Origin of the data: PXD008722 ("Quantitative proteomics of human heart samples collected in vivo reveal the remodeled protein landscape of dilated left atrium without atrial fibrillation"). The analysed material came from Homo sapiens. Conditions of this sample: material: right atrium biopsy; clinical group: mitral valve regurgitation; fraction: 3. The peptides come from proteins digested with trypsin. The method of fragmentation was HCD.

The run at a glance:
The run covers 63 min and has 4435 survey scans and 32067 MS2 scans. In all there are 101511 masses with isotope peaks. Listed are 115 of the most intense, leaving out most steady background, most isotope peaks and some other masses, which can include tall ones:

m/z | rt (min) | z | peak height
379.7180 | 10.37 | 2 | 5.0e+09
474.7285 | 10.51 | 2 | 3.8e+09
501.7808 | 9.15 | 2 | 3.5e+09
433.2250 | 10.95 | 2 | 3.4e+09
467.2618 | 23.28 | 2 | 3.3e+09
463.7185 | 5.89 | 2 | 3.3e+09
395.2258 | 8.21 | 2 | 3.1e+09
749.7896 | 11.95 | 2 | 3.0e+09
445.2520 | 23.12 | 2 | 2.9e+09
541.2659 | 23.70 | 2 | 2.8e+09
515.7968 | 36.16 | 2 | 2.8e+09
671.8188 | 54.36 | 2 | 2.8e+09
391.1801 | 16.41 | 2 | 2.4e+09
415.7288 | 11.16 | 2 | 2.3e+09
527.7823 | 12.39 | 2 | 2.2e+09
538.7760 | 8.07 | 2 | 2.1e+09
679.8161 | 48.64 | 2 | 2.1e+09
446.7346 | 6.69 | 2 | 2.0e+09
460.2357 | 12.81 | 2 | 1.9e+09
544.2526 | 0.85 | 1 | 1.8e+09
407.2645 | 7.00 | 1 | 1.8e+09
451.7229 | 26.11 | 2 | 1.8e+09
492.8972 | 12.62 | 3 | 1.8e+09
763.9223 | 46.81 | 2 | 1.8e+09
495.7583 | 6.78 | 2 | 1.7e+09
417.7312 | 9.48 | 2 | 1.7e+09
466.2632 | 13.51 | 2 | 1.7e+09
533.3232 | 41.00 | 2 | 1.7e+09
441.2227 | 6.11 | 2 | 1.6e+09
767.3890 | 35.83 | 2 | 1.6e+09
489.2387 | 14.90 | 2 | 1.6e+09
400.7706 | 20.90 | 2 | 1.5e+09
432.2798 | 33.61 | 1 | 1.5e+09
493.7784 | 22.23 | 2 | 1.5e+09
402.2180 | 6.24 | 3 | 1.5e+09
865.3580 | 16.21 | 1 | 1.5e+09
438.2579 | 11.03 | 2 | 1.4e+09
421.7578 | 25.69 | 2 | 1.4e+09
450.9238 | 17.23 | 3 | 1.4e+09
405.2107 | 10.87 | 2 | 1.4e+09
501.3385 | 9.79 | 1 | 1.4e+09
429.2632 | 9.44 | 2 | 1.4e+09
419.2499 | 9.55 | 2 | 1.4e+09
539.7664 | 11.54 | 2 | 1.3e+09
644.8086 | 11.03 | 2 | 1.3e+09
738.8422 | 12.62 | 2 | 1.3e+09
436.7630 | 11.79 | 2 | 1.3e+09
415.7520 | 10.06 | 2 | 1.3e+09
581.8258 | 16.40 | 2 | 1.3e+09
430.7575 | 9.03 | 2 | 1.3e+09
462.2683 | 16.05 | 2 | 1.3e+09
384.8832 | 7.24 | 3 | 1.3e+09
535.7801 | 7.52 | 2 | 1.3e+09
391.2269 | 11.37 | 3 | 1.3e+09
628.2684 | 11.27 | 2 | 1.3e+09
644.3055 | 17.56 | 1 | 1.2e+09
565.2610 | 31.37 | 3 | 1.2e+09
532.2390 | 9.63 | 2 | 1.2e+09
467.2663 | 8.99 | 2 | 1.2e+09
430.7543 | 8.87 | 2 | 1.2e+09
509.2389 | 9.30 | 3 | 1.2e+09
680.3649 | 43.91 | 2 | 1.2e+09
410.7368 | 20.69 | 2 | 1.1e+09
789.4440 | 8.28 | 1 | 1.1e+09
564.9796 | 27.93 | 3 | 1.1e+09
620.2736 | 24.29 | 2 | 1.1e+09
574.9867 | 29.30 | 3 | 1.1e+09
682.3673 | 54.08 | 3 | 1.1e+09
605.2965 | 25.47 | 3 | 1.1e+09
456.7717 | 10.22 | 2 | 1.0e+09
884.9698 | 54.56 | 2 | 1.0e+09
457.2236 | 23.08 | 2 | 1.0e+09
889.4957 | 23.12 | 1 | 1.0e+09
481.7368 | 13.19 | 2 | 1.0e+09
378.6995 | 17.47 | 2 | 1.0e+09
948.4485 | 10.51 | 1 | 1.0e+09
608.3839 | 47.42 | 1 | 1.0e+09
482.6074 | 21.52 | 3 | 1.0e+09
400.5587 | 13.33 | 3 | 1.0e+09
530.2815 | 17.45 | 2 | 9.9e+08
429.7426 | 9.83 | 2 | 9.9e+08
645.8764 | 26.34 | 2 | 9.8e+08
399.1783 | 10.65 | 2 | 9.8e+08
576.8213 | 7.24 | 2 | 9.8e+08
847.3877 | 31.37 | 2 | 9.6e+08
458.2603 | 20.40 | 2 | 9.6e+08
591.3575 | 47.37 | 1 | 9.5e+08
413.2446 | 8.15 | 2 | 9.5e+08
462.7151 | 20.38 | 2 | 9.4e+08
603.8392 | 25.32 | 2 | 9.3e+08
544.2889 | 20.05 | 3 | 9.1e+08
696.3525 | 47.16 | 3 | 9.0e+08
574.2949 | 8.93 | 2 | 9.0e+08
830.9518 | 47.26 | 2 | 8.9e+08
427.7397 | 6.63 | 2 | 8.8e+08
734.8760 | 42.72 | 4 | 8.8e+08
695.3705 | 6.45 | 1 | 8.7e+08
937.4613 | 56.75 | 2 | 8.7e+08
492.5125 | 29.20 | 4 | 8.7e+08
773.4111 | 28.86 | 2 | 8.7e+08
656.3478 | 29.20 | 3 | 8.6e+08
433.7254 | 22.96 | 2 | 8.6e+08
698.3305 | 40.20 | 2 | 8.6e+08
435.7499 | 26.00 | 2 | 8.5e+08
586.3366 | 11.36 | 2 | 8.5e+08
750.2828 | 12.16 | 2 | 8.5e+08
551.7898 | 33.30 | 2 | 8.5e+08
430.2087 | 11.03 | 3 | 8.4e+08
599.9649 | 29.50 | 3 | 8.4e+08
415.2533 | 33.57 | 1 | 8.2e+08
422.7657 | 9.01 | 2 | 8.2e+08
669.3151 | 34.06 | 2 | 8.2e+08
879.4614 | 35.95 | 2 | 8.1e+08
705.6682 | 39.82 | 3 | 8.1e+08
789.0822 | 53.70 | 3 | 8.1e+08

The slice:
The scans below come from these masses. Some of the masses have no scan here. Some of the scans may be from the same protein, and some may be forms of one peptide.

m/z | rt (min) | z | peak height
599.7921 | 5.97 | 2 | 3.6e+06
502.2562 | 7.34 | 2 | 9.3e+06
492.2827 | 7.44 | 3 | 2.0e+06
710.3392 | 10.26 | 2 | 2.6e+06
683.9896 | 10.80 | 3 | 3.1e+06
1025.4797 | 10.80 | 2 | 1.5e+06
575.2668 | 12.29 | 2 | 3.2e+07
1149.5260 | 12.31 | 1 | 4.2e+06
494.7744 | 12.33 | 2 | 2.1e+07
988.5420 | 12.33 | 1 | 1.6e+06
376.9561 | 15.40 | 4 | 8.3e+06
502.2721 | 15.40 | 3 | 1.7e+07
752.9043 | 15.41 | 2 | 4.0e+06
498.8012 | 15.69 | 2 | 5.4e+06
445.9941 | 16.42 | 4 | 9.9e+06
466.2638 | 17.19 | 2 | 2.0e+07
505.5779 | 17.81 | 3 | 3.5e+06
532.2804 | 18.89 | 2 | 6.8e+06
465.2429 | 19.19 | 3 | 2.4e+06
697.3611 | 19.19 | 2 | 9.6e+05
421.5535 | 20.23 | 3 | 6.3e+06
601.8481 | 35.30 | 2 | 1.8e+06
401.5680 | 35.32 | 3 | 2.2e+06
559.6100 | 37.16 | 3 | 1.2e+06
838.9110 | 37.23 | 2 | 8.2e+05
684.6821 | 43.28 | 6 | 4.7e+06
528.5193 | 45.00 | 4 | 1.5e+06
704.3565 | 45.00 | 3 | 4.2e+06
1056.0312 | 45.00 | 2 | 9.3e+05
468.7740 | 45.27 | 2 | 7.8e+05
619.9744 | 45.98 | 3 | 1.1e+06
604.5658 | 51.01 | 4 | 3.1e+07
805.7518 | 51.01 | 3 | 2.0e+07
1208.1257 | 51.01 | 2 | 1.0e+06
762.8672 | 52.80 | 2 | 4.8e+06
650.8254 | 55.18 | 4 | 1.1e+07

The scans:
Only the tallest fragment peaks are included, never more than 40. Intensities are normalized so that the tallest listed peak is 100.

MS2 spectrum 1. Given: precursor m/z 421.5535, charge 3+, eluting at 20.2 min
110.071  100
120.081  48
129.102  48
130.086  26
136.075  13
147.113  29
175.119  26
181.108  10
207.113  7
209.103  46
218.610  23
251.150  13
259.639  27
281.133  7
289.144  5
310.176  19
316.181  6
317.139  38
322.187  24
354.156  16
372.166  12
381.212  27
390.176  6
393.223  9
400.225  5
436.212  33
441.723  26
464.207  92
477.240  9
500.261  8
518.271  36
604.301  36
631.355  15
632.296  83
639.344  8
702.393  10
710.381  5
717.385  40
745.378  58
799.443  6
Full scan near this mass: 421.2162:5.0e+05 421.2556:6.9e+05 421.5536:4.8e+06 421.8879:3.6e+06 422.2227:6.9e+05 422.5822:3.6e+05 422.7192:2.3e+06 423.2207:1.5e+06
Peak assignments: [(147.113, "y1"), (310.176, "y2"), (381.212, "y3"), (518.271, "y4"), (259.639, "y4²⁺"), (631.355, "y5"), (316.181, "y5²⁺"), (702.393, "y6"), (799.443, "y7"), (400.225, "y7²⁺"), (317.139, "b2"), (464.207, "b3"), (281.133, "b4²⁺"), (632.296, "b5"), (745.378, "b6"), (441.723, "b7²⁺"), (477.240, "b8²⁺"), (129.102, "y1-H2O"), (130.086, "y1-NH3"), (500.261, "y4-H2O"), (289.144, "a2"), (436.212, "a3"), (604.301, "a5"), (717.385, "a6"), (181.108, "internal HA-CO"), (209.103, "internal HA"), (251.150, "internal IH"), (322.187, "internal AIH"), (372.166, "internal HAY"), (393.223, "internal AIHA"), (110.071, "Imm-H"), (120.081, "Imm-F"), (136.075, "Imm-Y")]
Sequence: RC(cam)FPAIHAYK (very strong)

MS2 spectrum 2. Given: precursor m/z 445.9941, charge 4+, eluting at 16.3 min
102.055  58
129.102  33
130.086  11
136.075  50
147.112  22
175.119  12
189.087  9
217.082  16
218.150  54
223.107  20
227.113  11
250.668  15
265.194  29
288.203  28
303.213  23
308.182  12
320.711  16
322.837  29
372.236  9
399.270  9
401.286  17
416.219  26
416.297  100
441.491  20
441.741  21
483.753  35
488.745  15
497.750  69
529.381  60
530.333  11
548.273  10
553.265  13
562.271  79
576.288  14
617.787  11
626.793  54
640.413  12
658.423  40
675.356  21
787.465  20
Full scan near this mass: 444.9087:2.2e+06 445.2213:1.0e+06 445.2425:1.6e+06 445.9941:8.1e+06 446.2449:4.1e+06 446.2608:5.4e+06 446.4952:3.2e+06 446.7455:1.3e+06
Peak assignments: none
Sequence: no reliable match

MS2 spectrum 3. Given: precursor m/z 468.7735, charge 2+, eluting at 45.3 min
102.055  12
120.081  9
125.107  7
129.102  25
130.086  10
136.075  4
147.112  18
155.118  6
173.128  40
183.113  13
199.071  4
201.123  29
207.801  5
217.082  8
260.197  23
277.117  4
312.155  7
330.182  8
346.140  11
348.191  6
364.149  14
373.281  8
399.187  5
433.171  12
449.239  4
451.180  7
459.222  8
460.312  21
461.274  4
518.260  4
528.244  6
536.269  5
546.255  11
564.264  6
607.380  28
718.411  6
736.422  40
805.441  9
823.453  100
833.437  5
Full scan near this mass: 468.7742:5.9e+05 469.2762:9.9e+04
Peak assignments: [(147.112, "y1"), (260.197, "y2"), (373.281, "y3"), (460.312, "y4"), (607.380, "y5"), (736.422, "y6"), (823.453, "y7"), (201.123, "b2"), (564.264, "b5"), (129.102, "y1-H2O"), (130.086, "y1-NH3"), (718.411, "y6-H2O"), (805.441, "y7-H2O"), (183.113, "b2-H2O"), (312.155, "b3-H2O"), (459.222, "b4-H2O"), (546.255, "b5-H2O"), (173.128, "a2"), (536.269, "a5"), (199.071, "internal SE-H2O"), (217.082, "internal SE"), (277.117, "internal EF"), (330.182, "internal FSL-H2O"), (346.140, "internal SEF-H2O"), (348.191, "internal FSL"), (364.149, "internal SEF"), (451.180, "internal SEFS"), (461.274, "internal FSLL"), (102.055, "Imm-E"), (120.081, "Imm-F")]
Sequence: LSEFSLLK (very strong)

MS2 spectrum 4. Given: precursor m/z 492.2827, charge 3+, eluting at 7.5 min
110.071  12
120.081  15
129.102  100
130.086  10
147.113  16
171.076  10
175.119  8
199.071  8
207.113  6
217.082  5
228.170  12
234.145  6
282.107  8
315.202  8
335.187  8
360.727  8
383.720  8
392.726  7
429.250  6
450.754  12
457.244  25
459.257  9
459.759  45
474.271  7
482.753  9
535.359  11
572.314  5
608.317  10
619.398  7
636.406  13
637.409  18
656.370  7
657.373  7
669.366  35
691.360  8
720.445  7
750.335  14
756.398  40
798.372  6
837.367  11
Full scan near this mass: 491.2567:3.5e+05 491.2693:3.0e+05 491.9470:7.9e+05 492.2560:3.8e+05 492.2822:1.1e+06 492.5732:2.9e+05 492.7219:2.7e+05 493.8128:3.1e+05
Peak assignments: [(147.113, "y1"), (129.102, "y1-H2O"), (130.086, "y1-NH3"), (608.317, "y11-NH3²⁺"), (110.071, "Imm-H")]
Sequence: LKQNVHAHLQGTK selected as M+1 (weak)

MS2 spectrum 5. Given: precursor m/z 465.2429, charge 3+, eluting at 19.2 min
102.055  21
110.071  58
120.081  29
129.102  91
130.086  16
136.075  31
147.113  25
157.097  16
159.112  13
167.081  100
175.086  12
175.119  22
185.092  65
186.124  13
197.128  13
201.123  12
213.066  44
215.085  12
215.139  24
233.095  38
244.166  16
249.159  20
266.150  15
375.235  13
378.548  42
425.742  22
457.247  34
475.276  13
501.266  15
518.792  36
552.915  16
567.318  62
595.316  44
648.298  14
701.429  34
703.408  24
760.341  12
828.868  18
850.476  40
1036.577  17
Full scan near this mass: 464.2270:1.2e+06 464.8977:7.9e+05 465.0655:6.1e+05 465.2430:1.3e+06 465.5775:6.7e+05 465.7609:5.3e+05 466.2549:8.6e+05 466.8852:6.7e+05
Peak assignments: [(147.113, "y1"), (703.408, "y6"), (850.476, "y7"), (425.742, "y7²⁺"), (475.276, "y8²⁺"), (1036.577, "y9"), (518.792, "y9²⁺"), (567.318, "y10²⁺"), (378.548, "y10³⁺"), (129.102, "y1-H2O"), (130.086, "y1-NH3"), (501.266, "y4-NH3"), (102.055, "a1"), (233.095, "a2"), (120.081, "Imm-F")]
Sequence: EMPSVFGKENKK (very strong)

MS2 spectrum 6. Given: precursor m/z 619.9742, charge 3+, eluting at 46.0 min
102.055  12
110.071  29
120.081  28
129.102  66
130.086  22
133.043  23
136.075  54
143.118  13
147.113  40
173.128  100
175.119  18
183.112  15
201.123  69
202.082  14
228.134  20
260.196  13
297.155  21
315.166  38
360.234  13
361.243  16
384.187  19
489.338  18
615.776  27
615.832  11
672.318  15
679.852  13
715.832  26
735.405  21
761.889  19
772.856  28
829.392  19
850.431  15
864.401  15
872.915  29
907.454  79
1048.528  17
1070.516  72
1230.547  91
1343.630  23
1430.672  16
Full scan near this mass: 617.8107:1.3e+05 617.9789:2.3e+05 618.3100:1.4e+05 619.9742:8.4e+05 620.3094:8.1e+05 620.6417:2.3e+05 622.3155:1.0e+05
Peak assignments: [(147.113, "y1"), (260.196, "y2"), (361.243, "y3"), (489.338, "y4"), (735.405, "y6"), (850.431, "y7"), (907.454, "y8"), (1070.516, "y9"), (1230.547, "y10"), (615.776, "y10²⁺"), (1343.630, "y11"), (672.318, "y11²⁺"), (1430.672, "y12"), (715.832, "y12²⁺"), (772.856, "y13²⁺"), (829.392, "y14²⁺"), (872.915, "y15²⁺"), (201.123, "b2"), (129.102, "y1-H2O"), (130.086, "y1-NH3"), (864.401, "y15-NH3²⁺"), (183.112, "b2-H2O"), (173.128, "a2"), (202.082, "internal NS"), (228.134, "internal LN"), (297.155, "internal SLN-H2O"), (315.166, "internal SLN"), (133.043, "Imm-C(cam)"), (136.075, "Imm-Y")]
Sequence: ISLNSLC(cam)YGDMDKTIK (very strong)

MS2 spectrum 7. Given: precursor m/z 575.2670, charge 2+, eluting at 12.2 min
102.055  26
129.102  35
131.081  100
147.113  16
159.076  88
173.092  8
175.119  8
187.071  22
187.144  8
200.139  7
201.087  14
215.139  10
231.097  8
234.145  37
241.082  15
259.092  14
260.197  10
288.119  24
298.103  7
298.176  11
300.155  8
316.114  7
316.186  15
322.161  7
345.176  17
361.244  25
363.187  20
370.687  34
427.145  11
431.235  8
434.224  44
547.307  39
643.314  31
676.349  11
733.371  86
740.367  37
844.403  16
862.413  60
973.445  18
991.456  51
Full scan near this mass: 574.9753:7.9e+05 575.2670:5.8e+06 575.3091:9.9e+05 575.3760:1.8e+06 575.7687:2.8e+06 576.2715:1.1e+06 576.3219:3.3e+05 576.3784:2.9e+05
Peak assignments: [(147.113, "y1"), (234.145, "y2"), (363.187, "y3"), (434.224, "y4"), (547.307, "y5"), (676.349, "y6"), (733.371, "y7"), (862.413, "y8"), (991.456, "y9"), (159.076, "b2"), (288.119, "b3"), (129.102, "y1-H2O"), (345.176, "y3-H2O"), (844.403, "y8-H2O"), (973.445, "y9-H2O"), (131.081, "a2"), (173.092, "internal AE-CO"), (187.071, "internal EG"), (201.087, "internal AE"), (231.097, "internal EE-CO"), (241.082, "internal EE-H2O"), (259.092, "internal EE"), (298.103, "internal EEG-H2O"), (300.155, "internal GEL"), (316.114, "internal EEG"), (102.055, "Imm-E")]
Sequence: SAEEGELAESK (very strong)

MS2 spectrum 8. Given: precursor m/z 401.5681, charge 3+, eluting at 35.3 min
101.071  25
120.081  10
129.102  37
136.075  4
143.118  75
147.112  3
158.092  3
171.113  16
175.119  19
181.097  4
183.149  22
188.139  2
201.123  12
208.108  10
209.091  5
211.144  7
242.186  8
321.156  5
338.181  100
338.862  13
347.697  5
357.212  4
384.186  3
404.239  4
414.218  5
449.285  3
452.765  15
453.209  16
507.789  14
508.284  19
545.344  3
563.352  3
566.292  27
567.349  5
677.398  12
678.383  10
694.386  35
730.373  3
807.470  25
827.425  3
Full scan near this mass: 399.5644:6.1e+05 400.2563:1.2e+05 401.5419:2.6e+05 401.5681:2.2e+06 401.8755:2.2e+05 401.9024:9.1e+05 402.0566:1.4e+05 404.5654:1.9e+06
Peak assignments: [(175.119, "y1"), (338.181, "y2"), (453.209, "y3"), (566.292, "y4"), (694.386, "y5"), (347.697, "y5²⁺"), (807.470, "y6"), (404.239, "y6²⁺"), (452.765, "y7²⁺"), (171.113, "b2"), (158.092, "y1-NH3"), (321.156, "y2-NH3"), (507.789, "y8-H2O²⁺"), (508.284, "y8-NH3²⁺"), (143.118, "a2"), (183.149, "internal PL-CO"), (211.144, "internal PL"), (242.186, "internal LK"), (357.212, "internal KLD"), (567.349, "internal PLKLD"), (101.071, "Imm-Q"), (136.075, "Imm-Y")]
Sequence: GLQPLKLDYR (very strong)

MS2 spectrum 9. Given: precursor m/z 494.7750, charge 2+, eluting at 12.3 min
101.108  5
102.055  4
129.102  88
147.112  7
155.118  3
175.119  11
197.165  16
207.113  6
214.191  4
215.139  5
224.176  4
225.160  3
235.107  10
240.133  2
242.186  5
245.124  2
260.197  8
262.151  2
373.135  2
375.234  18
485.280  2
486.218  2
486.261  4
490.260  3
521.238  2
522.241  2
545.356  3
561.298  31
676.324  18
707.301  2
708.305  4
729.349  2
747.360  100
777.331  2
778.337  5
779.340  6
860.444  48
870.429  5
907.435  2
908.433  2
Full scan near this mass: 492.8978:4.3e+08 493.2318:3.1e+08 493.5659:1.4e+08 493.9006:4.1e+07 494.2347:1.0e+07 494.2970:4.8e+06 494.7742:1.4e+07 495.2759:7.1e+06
Peak assignments: [(175.119, "y1"), (262.151, "y2"), (375.234, "y3"), (490.260, "y4"), (561.298, "y5"), (676.324, "y6"), (747.360, "y7"), (860.444, "y8"), (242.186, "b2"), (245.124, "y2-NH3"), (729.349, "y7-H2O"), (224.176, "b2-H2O"), (225.160, "b2-NH3"), (101.108, "a1"), (214.191, "a2"), (486.261, "precursor-NH3²⁺"), (373.135, "internal ADAD")]
Sequence: KIADADLSR (very strong)

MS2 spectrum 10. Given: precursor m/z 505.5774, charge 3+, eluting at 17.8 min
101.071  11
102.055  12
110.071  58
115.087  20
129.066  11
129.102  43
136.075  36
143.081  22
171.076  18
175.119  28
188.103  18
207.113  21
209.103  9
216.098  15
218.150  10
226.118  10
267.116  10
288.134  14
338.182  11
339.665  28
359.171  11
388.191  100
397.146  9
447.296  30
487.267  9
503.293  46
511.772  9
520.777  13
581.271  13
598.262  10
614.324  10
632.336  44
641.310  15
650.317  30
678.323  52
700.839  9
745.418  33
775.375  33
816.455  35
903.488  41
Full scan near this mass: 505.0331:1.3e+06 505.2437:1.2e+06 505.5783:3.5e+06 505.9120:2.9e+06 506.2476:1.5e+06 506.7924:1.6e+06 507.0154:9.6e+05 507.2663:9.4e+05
Peak assignments: [(175.119, "y1"), (503.293, "y4"), (632.336, "y5"), (745.418, "y6"), (816.455, "y7"), (903.488, "y8"), (520.777, "y9²⁺"), (650.317, "y12²⁺"), (700.839, "y13²⁺"), (216.098, "b2"), (614.324, "y5-H2O"), (511.772, "y9-H2O²⁺"), (641.310, "y12-H2O²⁺"), (188.103, "a2"), (397.146, "internal SGDH"), (101.071, "Imm-Q"), (102.055, "Imm-E"), (110.071, "Imm-H")]
Sequence: NTSGDHSALESQIR (very strong)

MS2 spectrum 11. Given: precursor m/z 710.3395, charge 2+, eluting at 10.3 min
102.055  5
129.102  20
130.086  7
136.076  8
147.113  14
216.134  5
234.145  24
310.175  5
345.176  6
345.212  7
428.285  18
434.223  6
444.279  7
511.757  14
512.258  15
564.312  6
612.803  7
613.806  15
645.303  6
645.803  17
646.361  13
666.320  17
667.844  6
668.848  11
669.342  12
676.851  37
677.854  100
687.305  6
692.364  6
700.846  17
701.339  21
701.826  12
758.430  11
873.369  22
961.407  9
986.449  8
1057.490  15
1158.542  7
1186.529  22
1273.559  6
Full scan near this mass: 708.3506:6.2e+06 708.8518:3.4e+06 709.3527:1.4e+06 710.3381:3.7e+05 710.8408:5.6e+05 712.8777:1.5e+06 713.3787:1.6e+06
Compared with scan 7, the neutral mass is about 270.14 Da heavier. Shared peaks include that scan's y1, y2 and y4.
Peak assignments: [(147.113, "y1"), (234.145, "y2"), (434.223, "y4"), (687.305, "b6"), (873.369, "b8"), (986.449, "b9"), (1057.490, "b10"), (1186.529, "b11"), (1273.559, "b12"), (129.102, "y1-H2O"), (130.086, "y1-NH3"), (216.134, "y2-H2O"), (345.176, "y3-H2O"), (1158.542, "a11"), (701.339, "precursor-H2O²⁺"), (701.826, "precursor-NH3²⁺"), (102.055, "Imm-E")]
Sequence: NRSAEEGELAESK (very strong)

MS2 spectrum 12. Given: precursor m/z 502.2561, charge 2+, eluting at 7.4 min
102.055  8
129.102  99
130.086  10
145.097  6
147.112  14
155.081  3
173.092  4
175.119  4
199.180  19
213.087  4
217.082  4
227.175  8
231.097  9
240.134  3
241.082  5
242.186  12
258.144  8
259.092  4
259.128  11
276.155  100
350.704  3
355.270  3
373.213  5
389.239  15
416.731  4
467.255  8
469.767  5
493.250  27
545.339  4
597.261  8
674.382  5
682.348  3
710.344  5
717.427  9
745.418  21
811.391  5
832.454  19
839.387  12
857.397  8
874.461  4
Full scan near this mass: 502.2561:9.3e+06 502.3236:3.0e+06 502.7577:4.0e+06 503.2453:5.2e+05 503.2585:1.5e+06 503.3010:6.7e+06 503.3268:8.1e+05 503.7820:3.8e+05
Peak assignments: [(147.112, "y1"), (276.155, "y2"), (389.239, "y3"), (545.339, "y4"), (674.382, "y5"), (745.418, "y6"), (373.213, "y6²⁺"), (874.461, "y7"), (259.092, "b2"), (857.397, "b7"), (129.102, "y1-H2O"), (130.086, "y1-NH3"), (258.144, "y2-H2O"), (259.128, "y2-NH3"), (241.082, "b2-H2O"), (597.261, "b5-H2O"), (710.344, "b6-H2O"), (839.387, "b7-H2O"), (102.055, "a1"), (231.097, "a2"), (493.250, "precursor-H2O²⁺")]
Sequence: EEAERLEK (very strong)

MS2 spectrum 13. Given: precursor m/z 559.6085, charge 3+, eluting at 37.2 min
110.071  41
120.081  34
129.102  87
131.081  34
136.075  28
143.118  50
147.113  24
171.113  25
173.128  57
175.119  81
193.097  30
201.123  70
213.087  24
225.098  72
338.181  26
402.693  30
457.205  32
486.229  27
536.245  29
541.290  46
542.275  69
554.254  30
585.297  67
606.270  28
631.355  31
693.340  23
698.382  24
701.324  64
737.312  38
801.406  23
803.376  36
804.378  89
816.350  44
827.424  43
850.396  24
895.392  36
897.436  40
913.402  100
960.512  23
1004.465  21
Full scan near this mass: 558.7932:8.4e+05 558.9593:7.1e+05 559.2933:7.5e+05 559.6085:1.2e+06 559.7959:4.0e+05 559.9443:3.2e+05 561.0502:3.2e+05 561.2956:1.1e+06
Peak assignments: [(147.113, "y1"), (606.270, "y5"), (737.312, "y6"), (850.396, "y7"), (486.229, "b4"), (585.297, "b5"), (698.382, "b6"), (827.424, "b7"), (129.102, "y1-H2O")]
Sequence: AREEVIELMNDTEK (very strong)

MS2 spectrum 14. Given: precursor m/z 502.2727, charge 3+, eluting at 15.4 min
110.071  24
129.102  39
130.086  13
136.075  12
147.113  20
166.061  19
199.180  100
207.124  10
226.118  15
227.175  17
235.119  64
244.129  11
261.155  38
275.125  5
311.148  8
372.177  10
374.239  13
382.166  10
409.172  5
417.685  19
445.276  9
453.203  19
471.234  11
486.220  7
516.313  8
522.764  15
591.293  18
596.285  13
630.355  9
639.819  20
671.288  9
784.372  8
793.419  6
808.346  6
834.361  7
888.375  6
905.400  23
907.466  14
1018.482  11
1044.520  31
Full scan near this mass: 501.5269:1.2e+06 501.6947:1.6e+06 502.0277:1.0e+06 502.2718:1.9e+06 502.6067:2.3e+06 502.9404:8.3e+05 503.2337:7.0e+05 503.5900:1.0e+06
Peak assignments: [(147.113, "y1"), (261.155, "y2"), (374.239, "y3"), (445.276, "y4"), (516.313, "y5"), (630.355, "y6"), (793.419, "y7"), (907.466, "y8"), (1044.520, "y9"), (522.764, "y9²⁺"), (591.293, "y10²⁺"), (639.819, "y11²⁺"), (227.175, "b2"), (129.102, "y1-H2O"), (130.086, "y1-NH3"), (244.129, "y2-NH3"), (199.180, "a2"), (207.124, "internal PH-CO"), (235.119, "internal PH"), (275.125, "internal HH"), (372.177, "internal PHH"), (486.220, "internal PHHN"), (110.071, "Imm-H"), (136.075, "Imm-Y")]
Sequence: IIPHHNYNAAINK (very strong)

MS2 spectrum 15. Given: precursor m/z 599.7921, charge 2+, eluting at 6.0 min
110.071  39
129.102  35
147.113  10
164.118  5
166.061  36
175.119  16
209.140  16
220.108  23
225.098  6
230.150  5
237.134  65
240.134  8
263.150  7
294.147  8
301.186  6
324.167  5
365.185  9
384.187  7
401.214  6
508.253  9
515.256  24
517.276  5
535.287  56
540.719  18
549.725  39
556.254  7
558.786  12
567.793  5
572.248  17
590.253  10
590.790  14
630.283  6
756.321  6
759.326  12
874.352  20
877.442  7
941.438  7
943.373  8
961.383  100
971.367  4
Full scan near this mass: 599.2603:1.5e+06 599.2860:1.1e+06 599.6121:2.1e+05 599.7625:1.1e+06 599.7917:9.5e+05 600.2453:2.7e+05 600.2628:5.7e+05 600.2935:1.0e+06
Peak assignments: [(147.113, "y1"), (365.185, "y3"), (756.321, "y6"), (941.438, "y8"), (129.102, "y1-H2O"), (301.186, "y3-CH4SO"), (877.442, "y8-CH4SO"), (240.134, "b2-H2O"), (230.150, "a2"), (567.793, "precursor-CH4SO²⁺"), (590.790, "precursor-H2O²⁺")]
Sequence: EKGKFEDM(ox)AK (strong)

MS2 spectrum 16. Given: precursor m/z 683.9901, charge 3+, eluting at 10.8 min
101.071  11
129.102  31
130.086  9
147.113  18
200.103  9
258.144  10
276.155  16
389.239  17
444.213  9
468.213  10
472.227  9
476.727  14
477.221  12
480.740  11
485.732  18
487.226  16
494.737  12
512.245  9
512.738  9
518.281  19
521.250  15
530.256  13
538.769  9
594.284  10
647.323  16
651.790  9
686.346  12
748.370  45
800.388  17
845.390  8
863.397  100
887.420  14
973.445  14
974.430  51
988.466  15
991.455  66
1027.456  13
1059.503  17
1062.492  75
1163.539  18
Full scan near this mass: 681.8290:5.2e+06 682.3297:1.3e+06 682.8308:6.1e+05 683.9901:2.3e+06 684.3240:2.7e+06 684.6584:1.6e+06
Peak assignments: [(147.113, "y1"), (276.155, "y2"), (389.239, "y3"), (518.281, "y4"), (647.323, "y5"), (748.370, "y6"), (863.397, "y7"), (991.455, "y8"), (1062.492, "y9"), (1163.539, "y10"), (129.102, "b2²⁺"), (686.346, "b6"), (800.388, "b7"), (887.420, "b8"), (444.213, "b8²⁺"), (988.466, "b9"), (494.737, "b9²⁺"), (1059.503, "b10"), (530.256, "b10²⁺"), (594.284, "b11²⁺"), (130.086, "y1-NH3"), (258.144, "y2-H2O"), (845.390, "y7-H2O"), (973.445, "y8-H2O"), (974.430, "y8-NH3"), (487.226, "y8-H2O²⁺"), (485.732, "b9-H2O²⁺"), (521.250, "b10-H2O²⁺"), (200.103, "internal AQ"), (101.071, "Imm-Q")]
Sequence: KKQGEDNSTAQDTEELEK (very strong)

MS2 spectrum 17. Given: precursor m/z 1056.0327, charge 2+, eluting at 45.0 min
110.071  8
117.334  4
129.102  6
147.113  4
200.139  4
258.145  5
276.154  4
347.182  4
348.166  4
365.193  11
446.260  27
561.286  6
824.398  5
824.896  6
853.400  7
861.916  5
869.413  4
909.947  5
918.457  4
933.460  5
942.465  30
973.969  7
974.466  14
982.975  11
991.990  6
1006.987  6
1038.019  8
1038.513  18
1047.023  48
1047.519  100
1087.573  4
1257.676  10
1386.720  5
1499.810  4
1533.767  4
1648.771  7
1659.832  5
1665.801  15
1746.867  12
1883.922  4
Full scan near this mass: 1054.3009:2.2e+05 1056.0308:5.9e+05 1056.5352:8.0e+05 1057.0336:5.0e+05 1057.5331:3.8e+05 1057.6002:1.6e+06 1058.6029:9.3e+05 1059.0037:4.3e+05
Peak assignments: [(147.113, "y1"), (276.154, "y2"), (446.260, "y4"), (561.286, "y5"), (1087.573, "y9"), (1257.676, "y11"), (1386.720, "y12"), (1499.810, "y13"), (1659.832, "y14"), (1746.867, "y15"), (1883.922, "y16"), (942.465, "y16²⁺"), (365.193, "b3"), (1665.801, "b14"), (861.916, "b15²⁺"), (918.457, "b16²⁺"), (982.975, "b17²⁺"), (129.102, "y1-H2O"), (258.145, "y2-H2O"), (933.460, "y16-H2O²⁺"), (347.182, "b3-H2O"), (348.166, "b3-NH3"), (1648.771, "b14-NH3"), (824.398, "b14-H2O²⁺"), (824.896, "b14-NH3²⁺"), (853.400, "b15-NH3²⁺"), (909.947, "b16-NH3²⁺"), (973.969, "b17-H2O²⁺"), (974.466, "b17-NH3²⁺"), (200.139, "a2"), (1047.023, "precursor-H2O²⁺"), (1047.519, "precursor-NH3²⁺"), (110.071, "Imm-H")]
Sequence: QVHSC(cam)LEGLREQLDGLEK (very strong)

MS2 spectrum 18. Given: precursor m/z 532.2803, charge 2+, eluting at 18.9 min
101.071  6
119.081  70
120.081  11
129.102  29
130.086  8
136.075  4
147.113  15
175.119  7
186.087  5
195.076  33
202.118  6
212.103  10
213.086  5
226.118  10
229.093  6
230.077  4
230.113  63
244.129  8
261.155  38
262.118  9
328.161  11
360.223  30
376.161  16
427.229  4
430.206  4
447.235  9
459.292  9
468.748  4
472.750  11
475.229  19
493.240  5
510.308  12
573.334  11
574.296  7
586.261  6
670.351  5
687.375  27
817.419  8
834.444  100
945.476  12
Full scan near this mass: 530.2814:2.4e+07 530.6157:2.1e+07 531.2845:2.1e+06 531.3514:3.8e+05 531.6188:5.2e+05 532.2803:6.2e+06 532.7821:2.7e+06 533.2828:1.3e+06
Peak assignments: [(147.113, "y1"), (261.155, "y2"), (360.223, "y3"), (459.292, "y4"), (573.334, "y5"), (687.375, "y6"), (834.444, "y7"), (230.113, "b2"), (129.102, "y1-H2O"), (130.086, "y1-NH3"), (244.129, "y2-NH3"), (670.351, "y6-NH3"), (817.419, "y7-NH3"), (945.476, "y8-NH3"), (212.103, "b2-H2O"), (213.086, "b2-NH3"), (202.118, "a2"), (229.093, "internal NN"), (262.118, "internal FN"), (328.161, "internal NNV"), (376.161, "internal FNN"), (427.229, "internal NNVV"), (475.229, "internal FNNV"), (101.071, "Imm-Q"), (120.081, "Imm-F")]
Sequence: TQFNNVVNK (very strong)

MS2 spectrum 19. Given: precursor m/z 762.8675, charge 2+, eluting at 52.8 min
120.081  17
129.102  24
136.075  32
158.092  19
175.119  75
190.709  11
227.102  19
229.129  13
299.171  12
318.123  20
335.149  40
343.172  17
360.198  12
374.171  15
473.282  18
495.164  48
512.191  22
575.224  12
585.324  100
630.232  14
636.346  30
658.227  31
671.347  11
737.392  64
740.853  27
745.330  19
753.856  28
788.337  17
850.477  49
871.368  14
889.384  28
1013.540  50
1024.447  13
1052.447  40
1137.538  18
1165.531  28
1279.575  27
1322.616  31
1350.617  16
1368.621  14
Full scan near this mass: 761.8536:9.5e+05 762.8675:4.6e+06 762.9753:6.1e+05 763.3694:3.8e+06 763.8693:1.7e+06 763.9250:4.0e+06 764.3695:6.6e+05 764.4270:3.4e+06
Peak assignments: [(175.119, "y1"), (360.198, "y3"), (473.282, "y4"), (636.346, "y5"), (737.392, "y6"), (850.477, "y7"), (1013.540, "y8"), (585.324, "y9²⁺"), (512.191, "b4"), (788.337, "b6"), (889.384, "b7"), (1052.447, "b8"), (1165.531, "b9"), (1279.575, "b10"), (1350.617, "b11"), (158.092, "y1-NH3"), (229.129, "y2-NH3"), (343.172, "y3-NH3"), (495.164, "b4-NH3"), (658.227, "b5-NH3"), (871.368, "b7-H2O"), (1024.447, "a8"), (1137.538, "a9"), (1322.616, "a11"), (753.856, "precursor-H2O²⁺"), (299.171, "internal LNA"), (136.075, "Imm-Y")]
Sequence: C(pyrocam)PDRYLTYLNAR (moderate)

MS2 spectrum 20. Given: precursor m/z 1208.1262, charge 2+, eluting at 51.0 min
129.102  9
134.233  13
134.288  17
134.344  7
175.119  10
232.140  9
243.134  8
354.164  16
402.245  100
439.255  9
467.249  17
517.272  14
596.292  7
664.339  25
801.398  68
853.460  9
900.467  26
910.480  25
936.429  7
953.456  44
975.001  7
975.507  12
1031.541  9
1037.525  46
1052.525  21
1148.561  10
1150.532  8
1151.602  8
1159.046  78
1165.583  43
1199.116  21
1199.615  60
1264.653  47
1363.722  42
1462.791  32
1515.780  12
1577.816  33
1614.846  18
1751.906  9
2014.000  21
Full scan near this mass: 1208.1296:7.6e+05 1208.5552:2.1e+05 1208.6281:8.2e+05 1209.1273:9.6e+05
Peak assignments: [(175.119, "y1"), (232.140, "y2"), (402.245, "y4"), (517.272, "y5"), (664.339, "y6"), (801.398, "y7"), (900.467, "y8"), (1037.525, "y9"), (1165.583, "y10"), (1264.653, "y11"), (1363.722, "y12"), (1462.791, "y13"), (1577.816, "y14"), (853.460, "y15²⁺"), (910.480, "y16²⁺"), (975.001, "y17²⁺"), (1031.541, "y18²⁺"), (354.164, "b3"), (467.249, "b4"), (596.292, "b5"), (953.456, "b8"), (1052.525, "b9"), (1151.602, "b10"), (1515.780, "b13"), (1614.846, "b14"), (1751.906, "b15"), (2014.000, "b17"), (1148.561, "y10-NH3"), (936.429, "b8-NH3"), (439.255, "a4"), (1199.116, "precursor-H2O²⁺"), (1199.615, "precursor-NH3²⁺"), (243.134, "internal EI"), (975.507, "y17²⁺ isotope")]
Sequence: (pyro)-QEILENKDVVVQHVHFDGLGR (very strong)

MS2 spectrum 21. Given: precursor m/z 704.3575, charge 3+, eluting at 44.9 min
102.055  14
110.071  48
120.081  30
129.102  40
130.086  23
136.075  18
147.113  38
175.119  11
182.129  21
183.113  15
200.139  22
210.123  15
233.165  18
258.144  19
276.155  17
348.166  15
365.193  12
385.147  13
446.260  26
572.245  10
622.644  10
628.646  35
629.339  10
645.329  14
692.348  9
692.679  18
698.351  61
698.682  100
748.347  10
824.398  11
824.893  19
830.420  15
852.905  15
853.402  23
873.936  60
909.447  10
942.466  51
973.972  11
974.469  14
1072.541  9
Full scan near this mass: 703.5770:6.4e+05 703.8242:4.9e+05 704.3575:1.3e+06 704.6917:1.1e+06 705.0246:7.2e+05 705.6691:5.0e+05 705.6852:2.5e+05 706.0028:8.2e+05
Same neutral mass as scan 17, at another charge and at about the same time. Recurring here: scan 17's b3, y1, y2, y4 and y16²⁺.
Peak assignments: [(147.113, "y1"), (276.155, "y2"), (446.260, "y4"), (629.339, "y11²⁺"), (830.420, "y14²⁺"), (873.936, "y15²⁺"), (942.466, "y16²⁺"), (628.646, "y16³⁺"), (365.193, "b3"), (129.102, "y1-H2O"), (130.086, "y1-NH3"), (258.144, "y2-H2O"), (210.123, "b2-H2O"), (348.166, "b3-NH3"), (824.398, "b14-H2O²⁺"), (824.893, "b14-NH3²⁺"), (852.905, "b15-H2O²⁺"), (853.402, "b15-NH3²⁺"), (909.447, "b16-H2O²⁺"), (973.972, "b17-H2O²⁺"), (974.469, "b17-NH3²⁺"), (200.139, "a2"), (698.351, "precursor-H2O³⁺"), (698.682, "precursor-NH3³⁺"), (102.055, "Imm-E"), (110.071, "Imm-H")]
Sequence: QVHSC(cam)LEGLREQLDGLEK (strong)

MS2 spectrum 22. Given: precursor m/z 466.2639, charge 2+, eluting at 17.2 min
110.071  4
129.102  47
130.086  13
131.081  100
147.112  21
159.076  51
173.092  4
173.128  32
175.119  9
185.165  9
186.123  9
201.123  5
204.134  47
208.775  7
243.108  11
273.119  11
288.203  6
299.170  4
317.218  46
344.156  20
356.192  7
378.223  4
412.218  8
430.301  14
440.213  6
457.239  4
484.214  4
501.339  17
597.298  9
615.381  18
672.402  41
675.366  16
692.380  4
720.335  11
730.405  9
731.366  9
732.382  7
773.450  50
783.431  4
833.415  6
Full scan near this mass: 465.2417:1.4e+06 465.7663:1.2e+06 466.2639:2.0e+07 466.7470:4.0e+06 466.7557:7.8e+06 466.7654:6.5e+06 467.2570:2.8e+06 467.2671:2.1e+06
Peak assignments: [(147.112, "y1"), (204.134, "y2"), (317.218, "y3"), (430.301, "y4"), (501.339, "y5"), (615.381, "y6"), (672.402, "y7"), (773.450, "y8"), (159.076, "b2"), (129.102, "y1-H2O"), (130.086, "y1-NH3"), (186.123, "y2-H2O"), (378.223, "y8-H2O²⁺"), (484.214, "b6-H2O"), (597.298, "b7-H2O"), (131.081, "a2"), (173.092, "internal AT"), (243.108, "internal GNA"), (273.119, "internal TGN"), (299.170, "internal NAI"), (344.156, "internal ATGN"), (356.192, "internal GNAI")]
Sequence: SATGNAILGK (very strong)

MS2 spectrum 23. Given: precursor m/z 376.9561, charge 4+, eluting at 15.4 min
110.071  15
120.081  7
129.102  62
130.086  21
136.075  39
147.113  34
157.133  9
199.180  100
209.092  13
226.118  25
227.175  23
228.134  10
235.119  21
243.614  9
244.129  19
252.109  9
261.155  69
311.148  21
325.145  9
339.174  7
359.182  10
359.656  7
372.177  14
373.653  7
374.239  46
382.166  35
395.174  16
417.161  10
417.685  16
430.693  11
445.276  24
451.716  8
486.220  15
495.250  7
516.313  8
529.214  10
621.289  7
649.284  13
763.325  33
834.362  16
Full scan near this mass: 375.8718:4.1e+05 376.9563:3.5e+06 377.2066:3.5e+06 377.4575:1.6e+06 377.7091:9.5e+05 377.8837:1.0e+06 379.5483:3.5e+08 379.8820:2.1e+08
The same neutral mass as scan 14, at another charge and at about the same time. Shared peaks include scan 14's b2, y1, y2, y3, y4 and y5.
Peak assignments: [(147.113, "y1"), (261.155, "y2"), (374.239, "y3"), (445.276, "y4"), (516.313, "y5"), (227.175, "b2"), (495.250, "b8²⁺"), (129.102, "y1-H2O"), (130.086, "y1-NH3"), (244.129, "y2-NH3"), (199.180, "a2"), (228.134, "internal IN"), (235.119, "internal PH"), (252.109, "internal HN"), (372.177, "internal PHH"), (486.220, "internal PHHN"), (529.214, "internal HNYN"), (649.284, "internal PHHNY"), (763.325, "internal PHHNYN"), (110.071, "Imm-H"), (136.075, "Imm-Y")]
Sequence: IIPHHNYNAAINK (very strong)

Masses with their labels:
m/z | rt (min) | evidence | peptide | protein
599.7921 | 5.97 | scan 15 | EKGKFEDM(ox)AK | HMGB1 (or a close relative)
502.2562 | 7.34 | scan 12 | EEAERLEK | RDX
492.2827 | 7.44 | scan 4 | LKQNVHAHLQGTK selected as M+1 (uncertain) | SYNE1, if the peptide is right
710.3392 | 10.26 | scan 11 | NRSAEEGELAESK | TNKS1BP1
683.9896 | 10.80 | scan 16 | KKQGEDNSTAQDTEELEK | MTDH
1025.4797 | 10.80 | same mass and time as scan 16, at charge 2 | KKQGEDNSTAQDTEELEK | MTDH
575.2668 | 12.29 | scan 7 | SAEEGELAESK | TNKS1BP1
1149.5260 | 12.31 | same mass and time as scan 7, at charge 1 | SAEEGELAESK | TNKS1BP1
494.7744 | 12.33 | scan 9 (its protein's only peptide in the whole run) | KIADADLSR | ASPH (rests on one peptide)
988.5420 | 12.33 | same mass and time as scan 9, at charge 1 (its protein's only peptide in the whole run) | KIADADLSR | ASPH (rests on one peptide)
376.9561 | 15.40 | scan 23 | IIPHHNYNAAINK | F9
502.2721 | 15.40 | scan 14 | IIPHHNYNAAINK | F9
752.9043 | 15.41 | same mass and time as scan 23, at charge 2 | IIPHHNYNAAINK | F9
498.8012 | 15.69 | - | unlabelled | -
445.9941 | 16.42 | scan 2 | unlabelled | -
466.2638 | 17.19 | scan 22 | SATGNAILGK | GIMAP8
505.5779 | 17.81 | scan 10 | NTSGDHSALESQIR | a variant or close relative of SYNE1
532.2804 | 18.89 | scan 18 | TQFNNVVNK | SYNE1
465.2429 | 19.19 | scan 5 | EMPSVFGKENKK | EHD2 (or a close relative)
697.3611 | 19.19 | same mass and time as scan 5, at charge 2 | EMPSVFGKENKK | EHD2 (or a close relative)
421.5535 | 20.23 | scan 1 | RC(cam)FPAIHAYK | SLC44A2
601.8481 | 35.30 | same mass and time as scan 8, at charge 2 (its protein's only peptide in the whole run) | GLQPLKLDYR | SCRIB (rests on one peptide)
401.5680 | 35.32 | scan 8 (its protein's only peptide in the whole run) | GLQPLKLDYR | SCRIB (rests on one peptide)
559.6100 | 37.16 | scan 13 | AREEVIELMNDTEK | SYNE1
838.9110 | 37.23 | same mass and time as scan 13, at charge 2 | AREEVIELMNDTEK | SYNE1
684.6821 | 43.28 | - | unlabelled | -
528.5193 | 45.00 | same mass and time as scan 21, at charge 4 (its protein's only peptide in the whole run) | QVHSC(cam)LEGLREQLDGLEK | CCDC51 (rests on one peptide)
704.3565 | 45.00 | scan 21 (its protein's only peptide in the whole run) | QVHSC(cam)LEGLREQLDGLEK | CCDC51 (rests on one peptide)
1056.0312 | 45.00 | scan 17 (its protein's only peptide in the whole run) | QVHSC(cam)LEGLREQLDGLEK | CCDC51 (rests on one peptide)
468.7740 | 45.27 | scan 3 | LSEFSLLK | SYNE1
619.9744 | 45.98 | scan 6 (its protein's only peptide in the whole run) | ISLNSLC(cam)YGDMDKTIK | CPNE3 (rests on one peptide)
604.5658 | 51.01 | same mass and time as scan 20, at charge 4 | (pyro)-QEILENKDVVVQHVHFDGLGR | SAMM50
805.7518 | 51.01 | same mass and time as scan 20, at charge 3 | (pyro)-QEILENKDVVVQHVHFDGLGR | SAMM50
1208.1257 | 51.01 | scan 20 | (pyro)-QEILENKDVVVQHVHFDGLGR | SAMM50
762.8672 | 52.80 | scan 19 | C(pyrocam)PDRYLTYLNAR (uncertain) | SLC44A2, if the peptide is right
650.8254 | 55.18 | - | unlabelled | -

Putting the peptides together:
- Scans 3, 10, 13 and 18: 4 peptides of Nesprin-1 (SYNE1, Q8NF91) or of its close relatives. Scan 4 may belong here too.
- Scans 7 and 11: 2 peptides of 182 kDa tankyrase-1-binding protein (TNKS1BP1, Q9C0C2). These scans cover residues 1664-1676 of its 1729 residues.